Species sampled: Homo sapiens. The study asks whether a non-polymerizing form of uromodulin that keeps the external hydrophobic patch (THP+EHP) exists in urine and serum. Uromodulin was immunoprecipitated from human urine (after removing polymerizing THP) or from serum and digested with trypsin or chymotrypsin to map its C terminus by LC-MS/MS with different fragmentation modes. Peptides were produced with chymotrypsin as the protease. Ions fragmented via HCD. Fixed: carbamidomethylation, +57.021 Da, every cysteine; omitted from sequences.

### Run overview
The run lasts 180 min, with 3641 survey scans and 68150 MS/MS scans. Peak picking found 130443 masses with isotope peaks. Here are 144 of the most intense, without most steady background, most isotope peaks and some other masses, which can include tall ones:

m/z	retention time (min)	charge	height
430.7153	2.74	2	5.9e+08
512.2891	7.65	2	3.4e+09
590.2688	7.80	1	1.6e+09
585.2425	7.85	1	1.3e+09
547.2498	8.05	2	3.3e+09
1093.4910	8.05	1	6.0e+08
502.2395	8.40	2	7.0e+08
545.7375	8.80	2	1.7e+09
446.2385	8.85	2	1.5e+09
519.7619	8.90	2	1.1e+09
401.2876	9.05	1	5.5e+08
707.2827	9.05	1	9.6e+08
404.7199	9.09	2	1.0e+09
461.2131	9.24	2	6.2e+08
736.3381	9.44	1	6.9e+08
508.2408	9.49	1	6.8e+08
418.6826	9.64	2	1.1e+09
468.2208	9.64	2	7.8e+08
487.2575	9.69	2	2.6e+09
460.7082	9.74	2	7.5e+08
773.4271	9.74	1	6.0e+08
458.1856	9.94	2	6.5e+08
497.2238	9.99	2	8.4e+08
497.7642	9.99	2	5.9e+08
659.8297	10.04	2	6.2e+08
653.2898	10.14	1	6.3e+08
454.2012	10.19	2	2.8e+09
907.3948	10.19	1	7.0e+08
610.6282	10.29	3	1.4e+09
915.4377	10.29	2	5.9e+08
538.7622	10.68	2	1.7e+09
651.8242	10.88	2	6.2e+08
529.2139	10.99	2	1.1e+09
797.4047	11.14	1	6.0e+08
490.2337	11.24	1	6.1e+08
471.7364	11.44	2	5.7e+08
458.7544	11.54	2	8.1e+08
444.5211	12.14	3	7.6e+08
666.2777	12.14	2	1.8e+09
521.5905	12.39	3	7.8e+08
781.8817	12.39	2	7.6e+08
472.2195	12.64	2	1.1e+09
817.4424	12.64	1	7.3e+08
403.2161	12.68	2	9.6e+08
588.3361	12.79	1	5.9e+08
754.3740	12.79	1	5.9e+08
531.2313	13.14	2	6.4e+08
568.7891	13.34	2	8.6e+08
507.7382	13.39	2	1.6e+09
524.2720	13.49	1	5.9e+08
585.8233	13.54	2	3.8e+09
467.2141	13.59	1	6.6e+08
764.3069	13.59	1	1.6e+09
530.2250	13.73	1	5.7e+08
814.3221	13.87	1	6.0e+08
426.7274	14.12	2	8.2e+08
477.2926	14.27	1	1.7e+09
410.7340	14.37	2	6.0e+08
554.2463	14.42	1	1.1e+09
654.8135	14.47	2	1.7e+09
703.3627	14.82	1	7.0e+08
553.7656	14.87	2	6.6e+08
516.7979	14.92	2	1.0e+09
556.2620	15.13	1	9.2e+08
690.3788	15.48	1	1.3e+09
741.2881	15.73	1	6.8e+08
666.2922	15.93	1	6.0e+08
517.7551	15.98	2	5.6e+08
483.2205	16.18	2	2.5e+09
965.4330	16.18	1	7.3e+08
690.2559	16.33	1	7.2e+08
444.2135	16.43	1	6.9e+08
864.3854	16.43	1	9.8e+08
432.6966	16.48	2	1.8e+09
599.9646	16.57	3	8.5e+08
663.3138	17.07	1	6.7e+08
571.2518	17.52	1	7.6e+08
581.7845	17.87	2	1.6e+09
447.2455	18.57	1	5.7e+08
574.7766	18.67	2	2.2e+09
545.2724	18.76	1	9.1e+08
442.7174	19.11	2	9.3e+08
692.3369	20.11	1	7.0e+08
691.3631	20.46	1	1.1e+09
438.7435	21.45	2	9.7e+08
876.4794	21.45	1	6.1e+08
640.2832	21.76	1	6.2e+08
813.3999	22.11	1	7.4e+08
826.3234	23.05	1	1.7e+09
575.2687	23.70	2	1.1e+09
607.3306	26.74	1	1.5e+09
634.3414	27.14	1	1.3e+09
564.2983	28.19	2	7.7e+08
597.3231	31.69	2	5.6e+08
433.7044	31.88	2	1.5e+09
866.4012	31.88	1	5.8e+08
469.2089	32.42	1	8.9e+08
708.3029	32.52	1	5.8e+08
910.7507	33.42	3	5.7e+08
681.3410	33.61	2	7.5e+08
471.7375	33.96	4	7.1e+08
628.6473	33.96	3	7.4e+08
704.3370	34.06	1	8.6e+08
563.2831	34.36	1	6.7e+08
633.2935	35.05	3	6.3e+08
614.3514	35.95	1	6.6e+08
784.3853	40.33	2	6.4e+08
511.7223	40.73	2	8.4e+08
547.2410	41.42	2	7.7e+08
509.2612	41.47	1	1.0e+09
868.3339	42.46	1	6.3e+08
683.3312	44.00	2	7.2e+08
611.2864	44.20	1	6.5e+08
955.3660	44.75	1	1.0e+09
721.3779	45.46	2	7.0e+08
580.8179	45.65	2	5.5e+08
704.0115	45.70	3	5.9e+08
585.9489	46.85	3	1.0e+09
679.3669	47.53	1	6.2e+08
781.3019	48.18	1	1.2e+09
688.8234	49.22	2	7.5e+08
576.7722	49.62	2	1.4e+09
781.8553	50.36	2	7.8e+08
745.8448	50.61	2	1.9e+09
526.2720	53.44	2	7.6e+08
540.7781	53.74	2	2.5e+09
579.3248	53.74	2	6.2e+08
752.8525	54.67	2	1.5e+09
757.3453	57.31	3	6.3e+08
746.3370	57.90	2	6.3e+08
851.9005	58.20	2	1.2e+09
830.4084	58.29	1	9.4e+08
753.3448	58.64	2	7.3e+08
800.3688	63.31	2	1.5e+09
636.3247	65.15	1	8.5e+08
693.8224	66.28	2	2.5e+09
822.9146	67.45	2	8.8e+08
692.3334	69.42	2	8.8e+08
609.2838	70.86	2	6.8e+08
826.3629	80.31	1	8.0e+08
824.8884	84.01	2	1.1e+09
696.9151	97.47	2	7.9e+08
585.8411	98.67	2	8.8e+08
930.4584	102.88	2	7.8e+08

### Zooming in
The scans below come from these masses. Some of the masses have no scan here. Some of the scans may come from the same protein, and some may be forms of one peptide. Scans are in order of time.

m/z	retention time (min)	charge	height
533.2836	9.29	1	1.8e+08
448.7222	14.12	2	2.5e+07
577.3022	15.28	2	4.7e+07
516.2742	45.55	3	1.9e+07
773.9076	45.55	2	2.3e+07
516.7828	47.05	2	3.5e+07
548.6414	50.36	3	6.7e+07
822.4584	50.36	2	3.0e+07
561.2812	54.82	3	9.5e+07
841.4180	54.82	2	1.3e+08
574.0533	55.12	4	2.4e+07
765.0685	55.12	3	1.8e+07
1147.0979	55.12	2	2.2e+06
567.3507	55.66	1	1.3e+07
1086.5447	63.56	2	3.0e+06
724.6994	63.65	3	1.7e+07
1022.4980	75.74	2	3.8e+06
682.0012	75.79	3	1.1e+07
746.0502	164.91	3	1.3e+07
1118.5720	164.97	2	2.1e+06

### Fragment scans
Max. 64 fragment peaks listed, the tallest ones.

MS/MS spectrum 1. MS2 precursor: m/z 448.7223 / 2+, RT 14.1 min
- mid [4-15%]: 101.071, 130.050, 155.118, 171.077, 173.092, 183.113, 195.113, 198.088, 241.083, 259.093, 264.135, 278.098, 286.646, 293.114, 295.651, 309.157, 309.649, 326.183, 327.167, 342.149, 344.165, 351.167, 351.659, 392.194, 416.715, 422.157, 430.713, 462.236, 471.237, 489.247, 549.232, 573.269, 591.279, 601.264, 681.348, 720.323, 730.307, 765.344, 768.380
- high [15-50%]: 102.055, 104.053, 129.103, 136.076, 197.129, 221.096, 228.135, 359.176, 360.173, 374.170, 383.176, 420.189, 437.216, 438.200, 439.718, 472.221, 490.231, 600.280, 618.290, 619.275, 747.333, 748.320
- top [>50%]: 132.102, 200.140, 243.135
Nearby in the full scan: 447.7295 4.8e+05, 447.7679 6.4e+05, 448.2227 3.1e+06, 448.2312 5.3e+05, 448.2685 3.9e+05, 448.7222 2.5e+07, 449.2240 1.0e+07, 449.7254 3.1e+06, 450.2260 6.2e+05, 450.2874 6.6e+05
Candidate sequences:
  QSKYEEL (low)
Peaks accounted for: a1 = 101.071 | imm. E = 102.055 | y1 = 132.102 | imm. Y = 136.076 | b2-H2O = 198.088 | y2-H2O = 243.135 | b5-H2O^2 = 309.649 | b3-H2O = 326.183 | b3-NH3 = 327.167 | b6-H2O^2 = 374.170 | b6^2 = 383.176 | YEE internal = 422.157 | precursor-H2O^2 = 439.718 | b4-H2O = 489.247 | b4-NH3 = 490.231 | b5-H2O = 618.290 | b5-NH3 = 619.275 | y5 = 681.348 | b6-H2O = 747.333 | b6-NH3 = 748.320 | b6 = 765.344 | y6 = 768.380

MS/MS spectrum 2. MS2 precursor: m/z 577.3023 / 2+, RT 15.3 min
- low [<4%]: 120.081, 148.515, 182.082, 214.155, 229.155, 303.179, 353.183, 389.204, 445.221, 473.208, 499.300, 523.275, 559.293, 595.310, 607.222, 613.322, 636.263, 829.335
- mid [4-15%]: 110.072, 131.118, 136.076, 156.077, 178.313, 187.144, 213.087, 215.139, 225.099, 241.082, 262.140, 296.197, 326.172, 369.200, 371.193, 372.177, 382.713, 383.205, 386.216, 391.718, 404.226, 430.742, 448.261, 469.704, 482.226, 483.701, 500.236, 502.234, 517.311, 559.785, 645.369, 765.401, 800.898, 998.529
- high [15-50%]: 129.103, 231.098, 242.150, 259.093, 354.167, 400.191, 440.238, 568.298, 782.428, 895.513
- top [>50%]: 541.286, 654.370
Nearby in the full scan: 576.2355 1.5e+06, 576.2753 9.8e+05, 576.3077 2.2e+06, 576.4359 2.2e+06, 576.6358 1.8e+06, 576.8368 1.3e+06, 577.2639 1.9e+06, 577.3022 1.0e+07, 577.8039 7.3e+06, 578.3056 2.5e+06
Candidate sequences:
  EELQITAGRH (high)
Peaks accounted for: imm. H = 110.072 | y1 = 156.077 | IT-CO internal = 187.144 | LQ-CO internal = 214.155 | IT internal = 215.139 | a2 = 231.098 | b2-H2O = 241.082 | LQ internal = 242.150 | b2 = 259.093 | y5-H2O^2 = 262.140 | ELQ-H2O internal = 353.183 | b3-H2O = 354.167 | y3 = 369.200 | ELQ internal = 371.193 | b3 = 372.177 | y7-H2O^2 = 382.713 | y7-NH3^2 = 383.205 | TAGR internal = 386.216 | y7^2 = 391.718 | y4 = 440.238 | y8^2 = 448.261 | b4-H2O = 482.226 | b4 = 500.236 | y5-H2O = 523.275 | y5 = 541.286 | precursor-H2O^2 = 568.298 | b5-H2O = 595.310 | b5 = 613.322 | y6 = 654.370 | y7-NH3 = 765.401 | y7 = 782.428 | y8 = 895.513 | b9 = 998.529

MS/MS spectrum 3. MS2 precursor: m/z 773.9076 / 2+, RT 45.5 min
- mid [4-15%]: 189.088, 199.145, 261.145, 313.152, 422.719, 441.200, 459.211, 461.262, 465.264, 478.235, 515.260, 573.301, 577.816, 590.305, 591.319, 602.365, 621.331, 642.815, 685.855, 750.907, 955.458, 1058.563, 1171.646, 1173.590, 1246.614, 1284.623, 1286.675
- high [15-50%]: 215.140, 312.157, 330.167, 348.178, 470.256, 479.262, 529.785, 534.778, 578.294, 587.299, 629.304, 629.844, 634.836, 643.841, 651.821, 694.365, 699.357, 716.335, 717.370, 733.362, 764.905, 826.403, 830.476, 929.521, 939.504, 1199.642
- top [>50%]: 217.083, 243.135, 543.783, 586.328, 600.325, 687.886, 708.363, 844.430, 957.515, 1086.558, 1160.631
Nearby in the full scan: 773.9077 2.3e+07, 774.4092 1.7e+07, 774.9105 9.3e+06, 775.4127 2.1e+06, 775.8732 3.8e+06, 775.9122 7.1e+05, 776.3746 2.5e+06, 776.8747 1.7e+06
Candidate sequences:
  GDSVRNSKIEISEL (high)
Peaks accounted for: SE-CO internal = 189.088 | SE internal = 217.083 | y2-H2O = 243.135 | y2 = 261.145 | y3-H2O = 330.167 | y3 = 348.178 | b8^2 = 422.719 | EISE internal = 459.211 | y4 = 461.262 | b9-H2O^2 = 470.256 | b9^2 = 479.262 | b5 = 515.260 | b10-H2O^2 = 534.778 | b10^2 = 543.783 | y10-NH3^2 = 586.328 | y5 = 590.305 | b11-H2O^2 = 591.319 | b11^2 = 600.325 | b6 = 629.304 | b12-H2O^2 = 634.836 | b12^2 = 643.841 | y12^2 = 687.886 | b13-H2O^2 = 699.357 | b13^2 = 708.363 | b7 = 716.335 | precursor-H2O^2 = 764.905 | b8 = 844.430 | a9 = 929.521 | b9-H2O = 939.504 | b9 = 957.515 | a10 = 1058.563 | b10 = 1086.558 | y10-NH3 = 1171.646 | b11 = 1199.642 | b12 = 1286.675

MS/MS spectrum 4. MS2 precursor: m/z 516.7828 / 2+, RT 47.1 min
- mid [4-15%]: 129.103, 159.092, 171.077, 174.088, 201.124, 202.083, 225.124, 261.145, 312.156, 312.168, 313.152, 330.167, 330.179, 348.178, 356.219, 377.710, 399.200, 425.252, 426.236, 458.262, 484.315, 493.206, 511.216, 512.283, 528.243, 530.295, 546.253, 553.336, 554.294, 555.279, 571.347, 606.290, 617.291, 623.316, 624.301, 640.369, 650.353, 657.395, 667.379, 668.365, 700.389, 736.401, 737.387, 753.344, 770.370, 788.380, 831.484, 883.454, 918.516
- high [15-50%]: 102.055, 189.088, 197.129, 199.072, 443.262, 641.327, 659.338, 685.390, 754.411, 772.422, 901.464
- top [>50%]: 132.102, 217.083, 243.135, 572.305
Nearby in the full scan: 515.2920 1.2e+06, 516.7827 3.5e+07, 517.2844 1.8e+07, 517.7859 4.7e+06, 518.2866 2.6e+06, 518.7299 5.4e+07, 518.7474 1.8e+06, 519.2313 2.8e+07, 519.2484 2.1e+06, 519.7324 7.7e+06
Compared with scan 3, this peptide measures about 514.25 Da lighter. Shared peaks include that scan's y2 and y3. Shifted by that mass: that scan's b7 to 202.083 (b2 here), b8 to 330.179 (b3 here), b9 to 443.262 (b4 here), b10 to 572.305 (b5 here), b11 to 685.390 (b6 here).
Candidate sequences:
  NSKIEISEL (high)
Peaks accounted for: imm. E = 102.055 | y1 = 132.102 | a2 = 174.088 | SE-CO internal = 189.088 | SE-H2O internal = 199.072 | IS internal = 201.124 | b2 = 202.083 | SE internal = 217.083 | y2-H2O = 243.135 | y2 = 261.145 | b3-H2O = 312.168 | b3-NH3 = 313.152 | y3-H2O = 330.167 | b3 = 330.179 | y3 = 348.178 | IEI internal = 356.219 | b7-H2O^2 = 377.710 | b4-H2O = 425.252 | b4-NH3 = 426.236 | b4 = 443.262 | SKIE internal = 458.262 | KIEI internal = 484.315 | b5-H2O = 554.294 | b5-NH3 = 555.279 | b5 = 572.305 | a6 = 657.395 | b6-H2O = 667.379 | b6-NH3 = 668.365 | b6 = 685.390 | b7-H2O = 754.411 | b7 = 772.422 | y7 = 831.484 | b8-H2O = 883.454 | b8 = 901.464 | y8 = 918.516

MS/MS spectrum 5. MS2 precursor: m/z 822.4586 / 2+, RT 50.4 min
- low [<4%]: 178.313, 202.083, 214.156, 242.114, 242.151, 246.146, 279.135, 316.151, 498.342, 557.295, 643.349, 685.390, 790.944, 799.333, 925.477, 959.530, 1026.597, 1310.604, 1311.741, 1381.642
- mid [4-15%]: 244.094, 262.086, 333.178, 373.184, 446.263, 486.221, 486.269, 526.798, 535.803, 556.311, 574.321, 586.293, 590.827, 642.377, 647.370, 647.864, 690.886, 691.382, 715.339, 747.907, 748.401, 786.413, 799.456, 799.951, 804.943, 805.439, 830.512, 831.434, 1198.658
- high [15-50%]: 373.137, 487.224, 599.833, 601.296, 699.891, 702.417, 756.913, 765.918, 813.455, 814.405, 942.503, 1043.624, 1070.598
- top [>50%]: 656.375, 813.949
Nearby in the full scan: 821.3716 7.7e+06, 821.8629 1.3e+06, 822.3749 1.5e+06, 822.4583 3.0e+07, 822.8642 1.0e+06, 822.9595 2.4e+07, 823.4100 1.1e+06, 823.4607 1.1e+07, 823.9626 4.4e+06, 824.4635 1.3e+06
Candidate sequences:
  RSEIDNVKKQISNL (high)
Peaks accounted for: SN internal = 202.083 | QI-CO internal = 214.156 | QI internal = 242.151 | y2 = 246.146 | y3-NH3 = 316.151 | y3 = 333.178 | b3 = 373.184 | y4 = 446.263 | b4 = 486.269 | KKQI internal = 498.342 | b9-H2O^2 = 526.798 | b9^2 = 535.803 | y5-H2O = 556.311 | y5-NH3 = 557.295 | y5 = 574.321 | b10-H2O^2 = 590.827 | b10^2 = 599.833 | b5 = 601.296 | b11-H2O^2 = 647.370 | b11-NH3^2 = 647.864 | b11^2 = 656.375 | y6-NH3 = 685.390 | b12-H2O^2 = 690.886 | b12-NH3^2 = 691.382 | b12^2 = 699.891 | y6 = 702.417 | b6 = 715.339 | b13-H2O^2 = 747.907 | b13-NH3^2 = 748.401 | b13^2 = 756.913 | a7 = 786.413 | precursor-H2O^2 = 813.455 | precursor-NH3^2 = 813.949 | b7 = 814.405 | y7 = 830.512 | b8-NH3 = 925.477 | b8 = 942.503 | y9-NH3 = 1026.597 | y9 = 1043.624 | b9 = 1070.598 | b10 = 1198.658 | b11 = 1311.741

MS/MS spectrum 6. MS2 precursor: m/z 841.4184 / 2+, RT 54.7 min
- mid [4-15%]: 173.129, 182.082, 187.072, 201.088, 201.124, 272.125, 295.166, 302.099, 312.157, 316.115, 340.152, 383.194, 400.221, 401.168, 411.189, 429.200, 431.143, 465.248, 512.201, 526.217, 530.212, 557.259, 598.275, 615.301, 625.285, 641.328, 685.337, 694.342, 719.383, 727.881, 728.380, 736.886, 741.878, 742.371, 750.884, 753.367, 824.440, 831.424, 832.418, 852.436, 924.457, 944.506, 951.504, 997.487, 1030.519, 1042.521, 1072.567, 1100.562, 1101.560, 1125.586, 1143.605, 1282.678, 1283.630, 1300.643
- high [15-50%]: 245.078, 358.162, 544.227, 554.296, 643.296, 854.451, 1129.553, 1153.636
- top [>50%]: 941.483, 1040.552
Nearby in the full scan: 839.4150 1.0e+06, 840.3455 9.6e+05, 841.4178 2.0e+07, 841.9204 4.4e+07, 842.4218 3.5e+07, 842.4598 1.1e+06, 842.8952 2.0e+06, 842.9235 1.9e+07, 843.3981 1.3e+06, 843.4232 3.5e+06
Candidate sequences:
  EDIAQKSKAEAESLY (high)
Peaks accounted for: y1 = 182.082 | b2 = 245.078 | AEA internal = 272.125 | y2 = 295.166 | b3-H2O = 340.152 | b3 = 358.162 | KAEA internal = 400.221 | AEAE internal = 401.168 | b4-H2O = 411.189 | b4 = 429.200 | y10-H2O^2 = 554.296 | b5 = 557.259 | b13-H2O^2 = 685.337 | b13^2 = 694.342 | y13^2 = 719.383 | b14-H2O^2 = 741.878 | b14-NH3^2 = 742.371 | b14^2 = 750.884 | precursor-H2O^2 = 832.418 | y9 = 997.487 | a10 = 1072.567 | b10 = 1100.562 | y10 = 1125.586 | b12 = 1300.643

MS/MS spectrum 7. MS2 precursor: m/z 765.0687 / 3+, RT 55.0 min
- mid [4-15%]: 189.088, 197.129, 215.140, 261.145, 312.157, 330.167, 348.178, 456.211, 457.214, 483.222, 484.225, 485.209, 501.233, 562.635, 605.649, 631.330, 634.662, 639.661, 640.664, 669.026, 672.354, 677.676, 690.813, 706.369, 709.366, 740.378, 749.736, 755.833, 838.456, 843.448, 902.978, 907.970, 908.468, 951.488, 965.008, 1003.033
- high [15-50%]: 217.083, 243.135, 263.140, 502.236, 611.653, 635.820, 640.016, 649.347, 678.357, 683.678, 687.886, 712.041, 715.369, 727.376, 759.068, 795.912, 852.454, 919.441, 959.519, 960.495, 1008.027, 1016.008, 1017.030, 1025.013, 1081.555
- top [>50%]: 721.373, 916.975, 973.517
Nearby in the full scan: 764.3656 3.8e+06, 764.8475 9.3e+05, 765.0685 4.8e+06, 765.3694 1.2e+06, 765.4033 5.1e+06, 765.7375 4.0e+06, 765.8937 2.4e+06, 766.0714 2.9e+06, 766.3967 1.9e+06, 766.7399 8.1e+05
Against scan 3, this peptide measures about 746.38 Da heavier. The peaks in common include scan 3's y2, y3 and y12^2. Moved by the same mass, divided by the ion's charge: scan 3's b8^2 to 795.912 (b15^2 here), b9^2 to 852.454 (b16^2 here), b10^2 to 916.975 (b17^2 here), b11^2 to 973.517 (b18^2 here), b12^2 to 1017.030 (b19^2 here).
Candidate sequences:
  [Gln->pyro-Glu]-QITAGRHGDSVRNSKIEISEL (fairly high)
Peaks accounted for: SE-CO internal = 189.088 | a2 = 197.129 | IT internal = 215.140 | SE internal = 217.083 | y2-H2O = 243.135 | y2 = 261.145 | y3-H2O = 330.167 | y3 = 348.178 | b12^2 = 631.330 | y12^2 = 687.886 | precursor-H2O^3 = 759.068 | b15^2 = 795.912 | b16-H2O^2 = 843.448 | b16^2 = 852.454 | b17-H2O^2 = 907.970 | b17-NH3^2 = 908.468 | b17^2 = 916.975 | b9 = 919.441 | b18-NH3^2 = 965.008 | b18^2 = 973.517 | b19-H2O^2 = 1008.027 | b19^2 = 1017.030 | b20^2 = 1081.555

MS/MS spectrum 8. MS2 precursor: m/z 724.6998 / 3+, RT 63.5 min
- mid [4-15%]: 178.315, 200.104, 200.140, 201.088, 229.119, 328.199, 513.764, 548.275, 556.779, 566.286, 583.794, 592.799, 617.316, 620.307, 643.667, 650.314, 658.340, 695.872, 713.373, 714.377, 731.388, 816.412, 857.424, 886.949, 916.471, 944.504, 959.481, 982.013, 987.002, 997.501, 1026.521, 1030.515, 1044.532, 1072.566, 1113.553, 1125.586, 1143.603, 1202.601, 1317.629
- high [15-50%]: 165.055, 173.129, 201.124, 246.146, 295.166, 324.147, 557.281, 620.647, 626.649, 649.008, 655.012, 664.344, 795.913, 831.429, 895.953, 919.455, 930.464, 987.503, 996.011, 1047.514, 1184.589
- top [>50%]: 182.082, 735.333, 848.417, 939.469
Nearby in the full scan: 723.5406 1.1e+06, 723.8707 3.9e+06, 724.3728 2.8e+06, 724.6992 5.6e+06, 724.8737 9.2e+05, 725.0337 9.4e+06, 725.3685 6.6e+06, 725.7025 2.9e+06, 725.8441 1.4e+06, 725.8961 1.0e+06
Compared with scan 6, this peptide measures about 490.26 Da heavier. Shared peaks include that scan's y1, y2 and y10. Moved by the same mass, divided by the ion's charge: scan 6's b2 to 735.333 (b6 here), b3 to 848.417 (b7 here), b4 to 919.455 (b8 here), b5 to 1047.514 (b9 here), b13^2 to 939.469 (b17^2 here).
Candidate sequences:
  KAQYEDIAQKSKAEAESLY (high)
Peaks accounted for: SL-CO internal = 173.129 | y1 = 182.082 | AQ internal = 200.104 | b2 = 200.140 | AE internal = 201.088 | SL internal = 201.124 | DI internal = 229.119 | y2 = 295.166 | b3 = 328.199 | b5 = 620.307 | b12^2 = 695.872 | b13^2 = 731.388 | b6 = 735.333 | b14^2 = 795.913 | b15^2 = 831.429 | b7 = 848.417 | b16-H2O^2 = 886.949 | b16^2 = 895.953 | b8 = 919.455 | b17-H2O^2 = 930.464 | b17^2 = 939.469 | b18-H2O^2 = 987.002 | b18-NH3^2 = 987.503 | b18^2 = 996.011 | b9 = 1047.514 | y10 = 1125.586

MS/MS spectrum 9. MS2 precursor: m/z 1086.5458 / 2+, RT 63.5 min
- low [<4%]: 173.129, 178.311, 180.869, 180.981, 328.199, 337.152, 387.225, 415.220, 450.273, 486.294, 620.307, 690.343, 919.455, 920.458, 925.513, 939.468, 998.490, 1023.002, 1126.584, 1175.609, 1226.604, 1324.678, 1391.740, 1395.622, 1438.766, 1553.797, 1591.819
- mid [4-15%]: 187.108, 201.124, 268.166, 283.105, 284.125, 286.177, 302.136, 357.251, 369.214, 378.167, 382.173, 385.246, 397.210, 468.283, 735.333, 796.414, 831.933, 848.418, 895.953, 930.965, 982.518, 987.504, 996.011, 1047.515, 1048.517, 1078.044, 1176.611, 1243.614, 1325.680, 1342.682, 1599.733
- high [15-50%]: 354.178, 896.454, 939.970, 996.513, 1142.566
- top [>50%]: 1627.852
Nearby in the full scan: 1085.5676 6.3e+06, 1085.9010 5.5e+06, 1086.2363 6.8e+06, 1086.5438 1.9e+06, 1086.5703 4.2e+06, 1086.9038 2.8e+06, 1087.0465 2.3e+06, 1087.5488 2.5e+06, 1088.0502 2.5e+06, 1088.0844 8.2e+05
Same neutral mass as scan 8, at another charge and at about the same time. The peaks in common include that scan's b5, b6, b7, b8, b9, b16^2, b17^2 and b18^2.
Candidate sequences:
  KAQYEDIAQKSKAEAESLY (fairly high)
Peaks accounted for: b3 = 328.199 | b5 = 620.307 | b6 = 735.333 | b7 = 848.418 | b16^2 = 895.953 | b8 = 919.455 | b8 isotope = 920.458 | b17^2 = 939.468 | b18-NH3^2 = 987.504 | b18^2 = 996.011 | b9 = 1047.515 | b9 isotope = 1048.517 | precursor-NH3^2 = 1078.044 | b10 = 1175.609 | y12 = 1324.678

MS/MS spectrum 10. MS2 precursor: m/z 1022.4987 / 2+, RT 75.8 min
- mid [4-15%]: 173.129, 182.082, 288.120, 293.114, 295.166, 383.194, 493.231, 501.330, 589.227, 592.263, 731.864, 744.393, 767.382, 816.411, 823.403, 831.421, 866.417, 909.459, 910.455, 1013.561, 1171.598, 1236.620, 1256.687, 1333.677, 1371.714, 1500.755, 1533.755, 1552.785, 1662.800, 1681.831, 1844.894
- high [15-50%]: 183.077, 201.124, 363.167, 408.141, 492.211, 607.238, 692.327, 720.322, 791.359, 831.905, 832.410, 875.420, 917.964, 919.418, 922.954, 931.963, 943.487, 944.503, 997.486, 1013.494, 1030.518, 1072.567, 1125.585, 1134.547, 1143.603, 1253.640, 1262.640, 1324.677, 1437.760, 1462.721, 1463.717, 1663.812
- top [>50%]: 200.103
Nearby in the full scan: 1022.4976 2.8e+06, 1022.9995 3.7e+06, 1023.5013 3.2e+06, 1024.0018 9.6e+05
Compared with scan 9, this peptide measures about 128.09 Da lighter. The peaks in common include scan 9's y12. Moved by the same mass: scan 9's b3 to 200.103 (b2 here), b5 to 492.211 (b4 here), b6 to 607.238 (b5 here), b7 to 720.322 (b6 here), b8 to 791.359 (b7 here).
Candidate sequences:
  AQYEDIAQKSKAEAESLY (high)
Peaks accounted for: SL-CO internal = 173.129 | y1 = 182.082 | b2-NH3 = 183.077 | b2 = 200.103 | SL internal = 201.124 | AES internal = 288.120 | YE internal = 293.114 | y2 = 295.166 | b3 = 363.167 | YED internal = 408.141 | b4 = 492.211 | y4-H2O = 493.231 | b5-H2O = 589.227 | b5 = 607.238 | a6 = 692.327 | b6 = 720.322 | b13^2 = 731.864 | b14^2 = 767.382 | b7 = 791.359 | b15^2 = 831.905 | y15-H2O^2 = 832.410 | b16-H2O^2 = 866.417 | b16^2 = 875.420 | y8 = 910.455 | b8 = 919.418 | y16^2 = 922.954 | b17^2 = 931.963 | y9 = 997.486 | precursor-H2O^2 = 1013.494 | y10 = 1125.585 | b10 = 1134.547 | y11-NH3 = 1236.620 | y11 = 1253.640 | b11 = 1262.640 | y12 = 1324.677 | b12 = 1333.677 | y13 = 1437.760 | b13 = 1462.721 | b13 isotope = 1463.717 | b14 = 1533.755 | y14 = 1552.785 | b15 = 1662.800 | y15-H2O = 1663.812 | y15 = 1681.831 | y16 = 1844.894

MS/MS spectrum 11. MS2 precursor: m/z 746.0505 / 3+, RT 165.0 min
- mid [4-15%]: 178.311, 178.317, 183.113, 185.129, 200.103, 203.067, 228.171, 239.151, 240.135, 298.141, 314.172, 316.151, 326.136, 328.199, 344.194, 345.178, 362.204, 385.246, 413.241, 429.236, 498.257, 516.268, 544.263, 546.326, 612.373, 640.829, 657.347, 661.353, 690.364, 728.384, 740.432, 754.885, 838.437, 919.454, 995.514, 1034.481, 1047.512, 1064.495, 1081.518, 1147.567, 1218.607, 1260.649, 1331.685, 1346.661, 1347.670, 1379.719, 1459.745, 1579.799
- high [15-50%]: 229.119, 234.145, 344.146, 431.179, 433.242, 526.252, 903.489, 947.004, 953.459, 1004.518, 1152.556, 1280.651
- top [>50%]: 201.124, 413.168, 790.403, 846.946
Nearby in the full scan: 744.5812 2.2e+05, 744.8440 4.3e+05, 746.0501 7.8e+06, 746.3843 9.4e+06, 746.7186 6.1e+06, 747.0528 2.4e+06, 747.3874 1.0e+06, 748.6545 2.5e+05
Candidate sequences:
  DLDSIIAEVKAQYEDIAQKS (high)
Peaks accounted for: IA internal = 185.129 | AQ internal = 200.103 | a2 = 201.124 | DS internal = 203.067 | VK internal = 228.171 | b2 = 229.119 | y2 = 234.145 | IAE internal = 314.172 | a3 = 316.151 | b3-H2O = 326.136 | KAQ internal = 328.199 | b3 = 344.146 | y3-H2O = 344.194 | y3-NH3 = 345.178 | y3 = 362.204 | SIIA internal = 385.246 | b4-H2O = 413.168 | IAEV internal = 413.241 | LDSI internal = 429.236 | b4 = 431.179 | y4 = 433.242 | a5 = 516.268 | b5-H2O = 526.252 | b5 = 544.263 | y5 = 546.326 | y11^2 = 640.829 | b6 = 657.347 | y6 = 661.353 | y12^2 = 690.364 | b7 = 728.384 | y13^2 = 754.885 | y7 = 790.403 | y15-NH3^2 = 838.437 | y15^2 = 846.946 | y16^2 = 903.489 | y17^2 = 947.004 | y8 = 953.459 | y18-H2O^2 = 995.514 | y18^2 = 1004.518 | y9-NH3 = 1064.495 | y9 = 1081.518 | y10 = 1152.556 | y11 = 1280.651 | y12 = 1379.719 | y14 = 1579.799

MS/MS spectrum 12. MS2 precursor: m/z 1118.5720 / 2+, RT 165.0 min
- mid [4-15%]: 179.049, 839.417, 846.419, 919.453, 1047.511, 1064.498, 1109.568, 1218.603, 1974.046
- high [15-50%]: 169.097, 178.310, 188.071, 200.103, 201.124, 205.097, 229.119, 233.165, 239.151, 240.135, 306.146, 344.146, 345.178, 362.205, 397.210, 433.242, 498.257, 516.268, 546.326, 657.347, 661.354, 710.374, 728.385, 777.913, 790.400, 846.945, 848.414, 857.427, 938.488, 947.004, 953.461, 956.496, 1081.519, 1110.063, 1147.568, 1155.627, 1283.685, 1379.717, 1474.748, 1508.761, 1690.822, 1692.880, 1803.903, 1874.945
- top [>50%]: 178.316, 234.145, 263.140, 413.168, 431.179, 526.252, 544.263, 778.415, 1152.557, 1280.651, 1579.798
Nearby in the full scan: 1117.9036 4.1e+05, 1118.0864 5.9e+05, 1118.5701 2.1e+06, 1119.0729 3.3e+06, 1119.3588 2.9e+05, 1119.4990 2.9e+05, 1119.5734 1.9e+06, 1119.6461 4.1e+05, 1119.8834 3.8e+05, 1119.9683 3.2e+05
The same neutral mass as scan 11, in a different charge state and at about the same time. Shared peaks include scan 11's y8, y9, y10, y11, y12, y14, y15^2 and y17^2.
Candidate sequences:
  DLDSIIAEVKAQYEDIAQKS (high)
Peaks accounted for: AQ internal = 200.103 | a2 = 201.124 | b2 = 229.119 | y2 = 234.145 | b3 = 344.146 | y3-NH3 = 345.178 | y3 = 362.205 | b4-H2O = 413.168 | b4 = 431.179 | y4 = 433.242 | a5 = 516.268 | b5-H2O = 526.252 | b5 = 544.263 | y5 = 546.326 | b6 = 657.347 | y6 = 661.354 | b7-H2O = 710.374 | b7 = 728.385 | y7 = 790.400 | b8-H2O = 839.417 | y15^2 = 846.945 | b8 = 857.427 | b9-H2O = 938.488 | y17^2 = 947.004 | y8 = 953.461 | b9 = 956.496 | y9-NH3 = 1064.498 | y9 = 1081.519 | precursor-H2O^2 = 1109.568 | precursor-NH3^2 = 1110.063 | y10 = 1152.557 | b11 = 1155.627 | y11 = 1280.651 | b12 = 1283.685 | y12 = 1379.717 | y13 = 1508.761 | y14 = 1579.798 | b15 = 1690.822 | y15 = 1692.880 | b16 = 1803.903 | b17 = 1874.945

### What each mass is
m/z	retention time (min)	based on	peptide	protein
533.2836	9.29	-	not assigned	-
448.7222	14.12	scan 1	QSKYEEL (uncertain)	KRT1 (or a close relative), a contaminant, if the peptide is right
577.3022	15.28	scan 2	EELQITAGRH	KRT1 (or a close relative), a contaminant
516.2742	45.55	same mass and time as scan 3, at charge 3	GDSVRNSKIEISEL	KRT1 (or a close relative), a contaminant
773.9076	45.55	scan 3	GDSVRNSKIEISEL	KRT1 (or a close relative), a contaminant
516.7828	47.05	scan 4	NSKIEISEL	KRT1 (or a close relative), a contaminant
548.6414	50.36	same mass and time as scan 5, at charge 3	RSEIDNVKKQISNL	KRT1 (or a close relative), a contaminant
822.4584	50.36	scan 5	RSEIDNVKKQISNL	KRT1 (or a close relative), a contaminant
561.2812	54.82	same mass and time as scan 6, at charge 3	EDIAQKSKAEAESLY	KRT1 (or a close relative), a contaminant
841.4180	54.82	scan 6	EDIAQKSKAEAESLY	KRT1 (or a close relative), a contaminant
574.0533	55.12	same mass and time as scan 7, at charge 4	[Gln->pyro-Glu]-QITAGRHGDSVRNSKIEISEL	KRT1 (or a close relative), a contaminant
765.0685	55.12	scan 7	[Gln->pyro-Glu]-QITAGRHGDSVRNSKIEISEL	KRT1 (or a close relative), a contaminant
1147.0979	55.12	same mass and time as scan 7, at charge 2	[Gln->pyro-Glu]-QITAGRHGDSVRNSKIEISEL	KRT1 (or a close relative), a contaminant
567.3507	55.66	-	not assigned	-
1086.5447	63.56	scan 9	KAQYEDIAQKSKAEAESLY	KRT1 (or a close relative), a contaminant
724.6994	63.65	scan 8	KAQYEDIAQKSKAEAESLY	KRT1 (or a close relative), a contaminant
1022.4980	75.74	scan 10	AQYEDIAQKSKAEAESLY	KRT1 (or a close relative), a contaminant
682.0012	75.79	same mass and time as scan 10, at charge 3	AQYEDIAQKSKAEAESLY	KRT1 (or a close relative), a contaminant
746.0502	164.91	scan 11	DLDSIIAEVKAQYEDIAQKS	KRT1 (or a close relative), a contaminant
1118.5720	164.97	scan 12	DLDSIIAEVKAQYEDIAQKS	KRT1 (or a close relative), a contaminant

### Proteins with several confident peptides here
- Scans 2, 3, 4, 5, 6, 7, 8, 9, 10, 11 and 12: 9 peptides of Keratin, type II cytoskeletal 1 (KRT1, P04264), a common contaminant. These scans cover residues 346-373, 378-401 and 409-422 of its 644 residues. 1 of the peptides could also come from a close relative. Scan 1 may belong here too.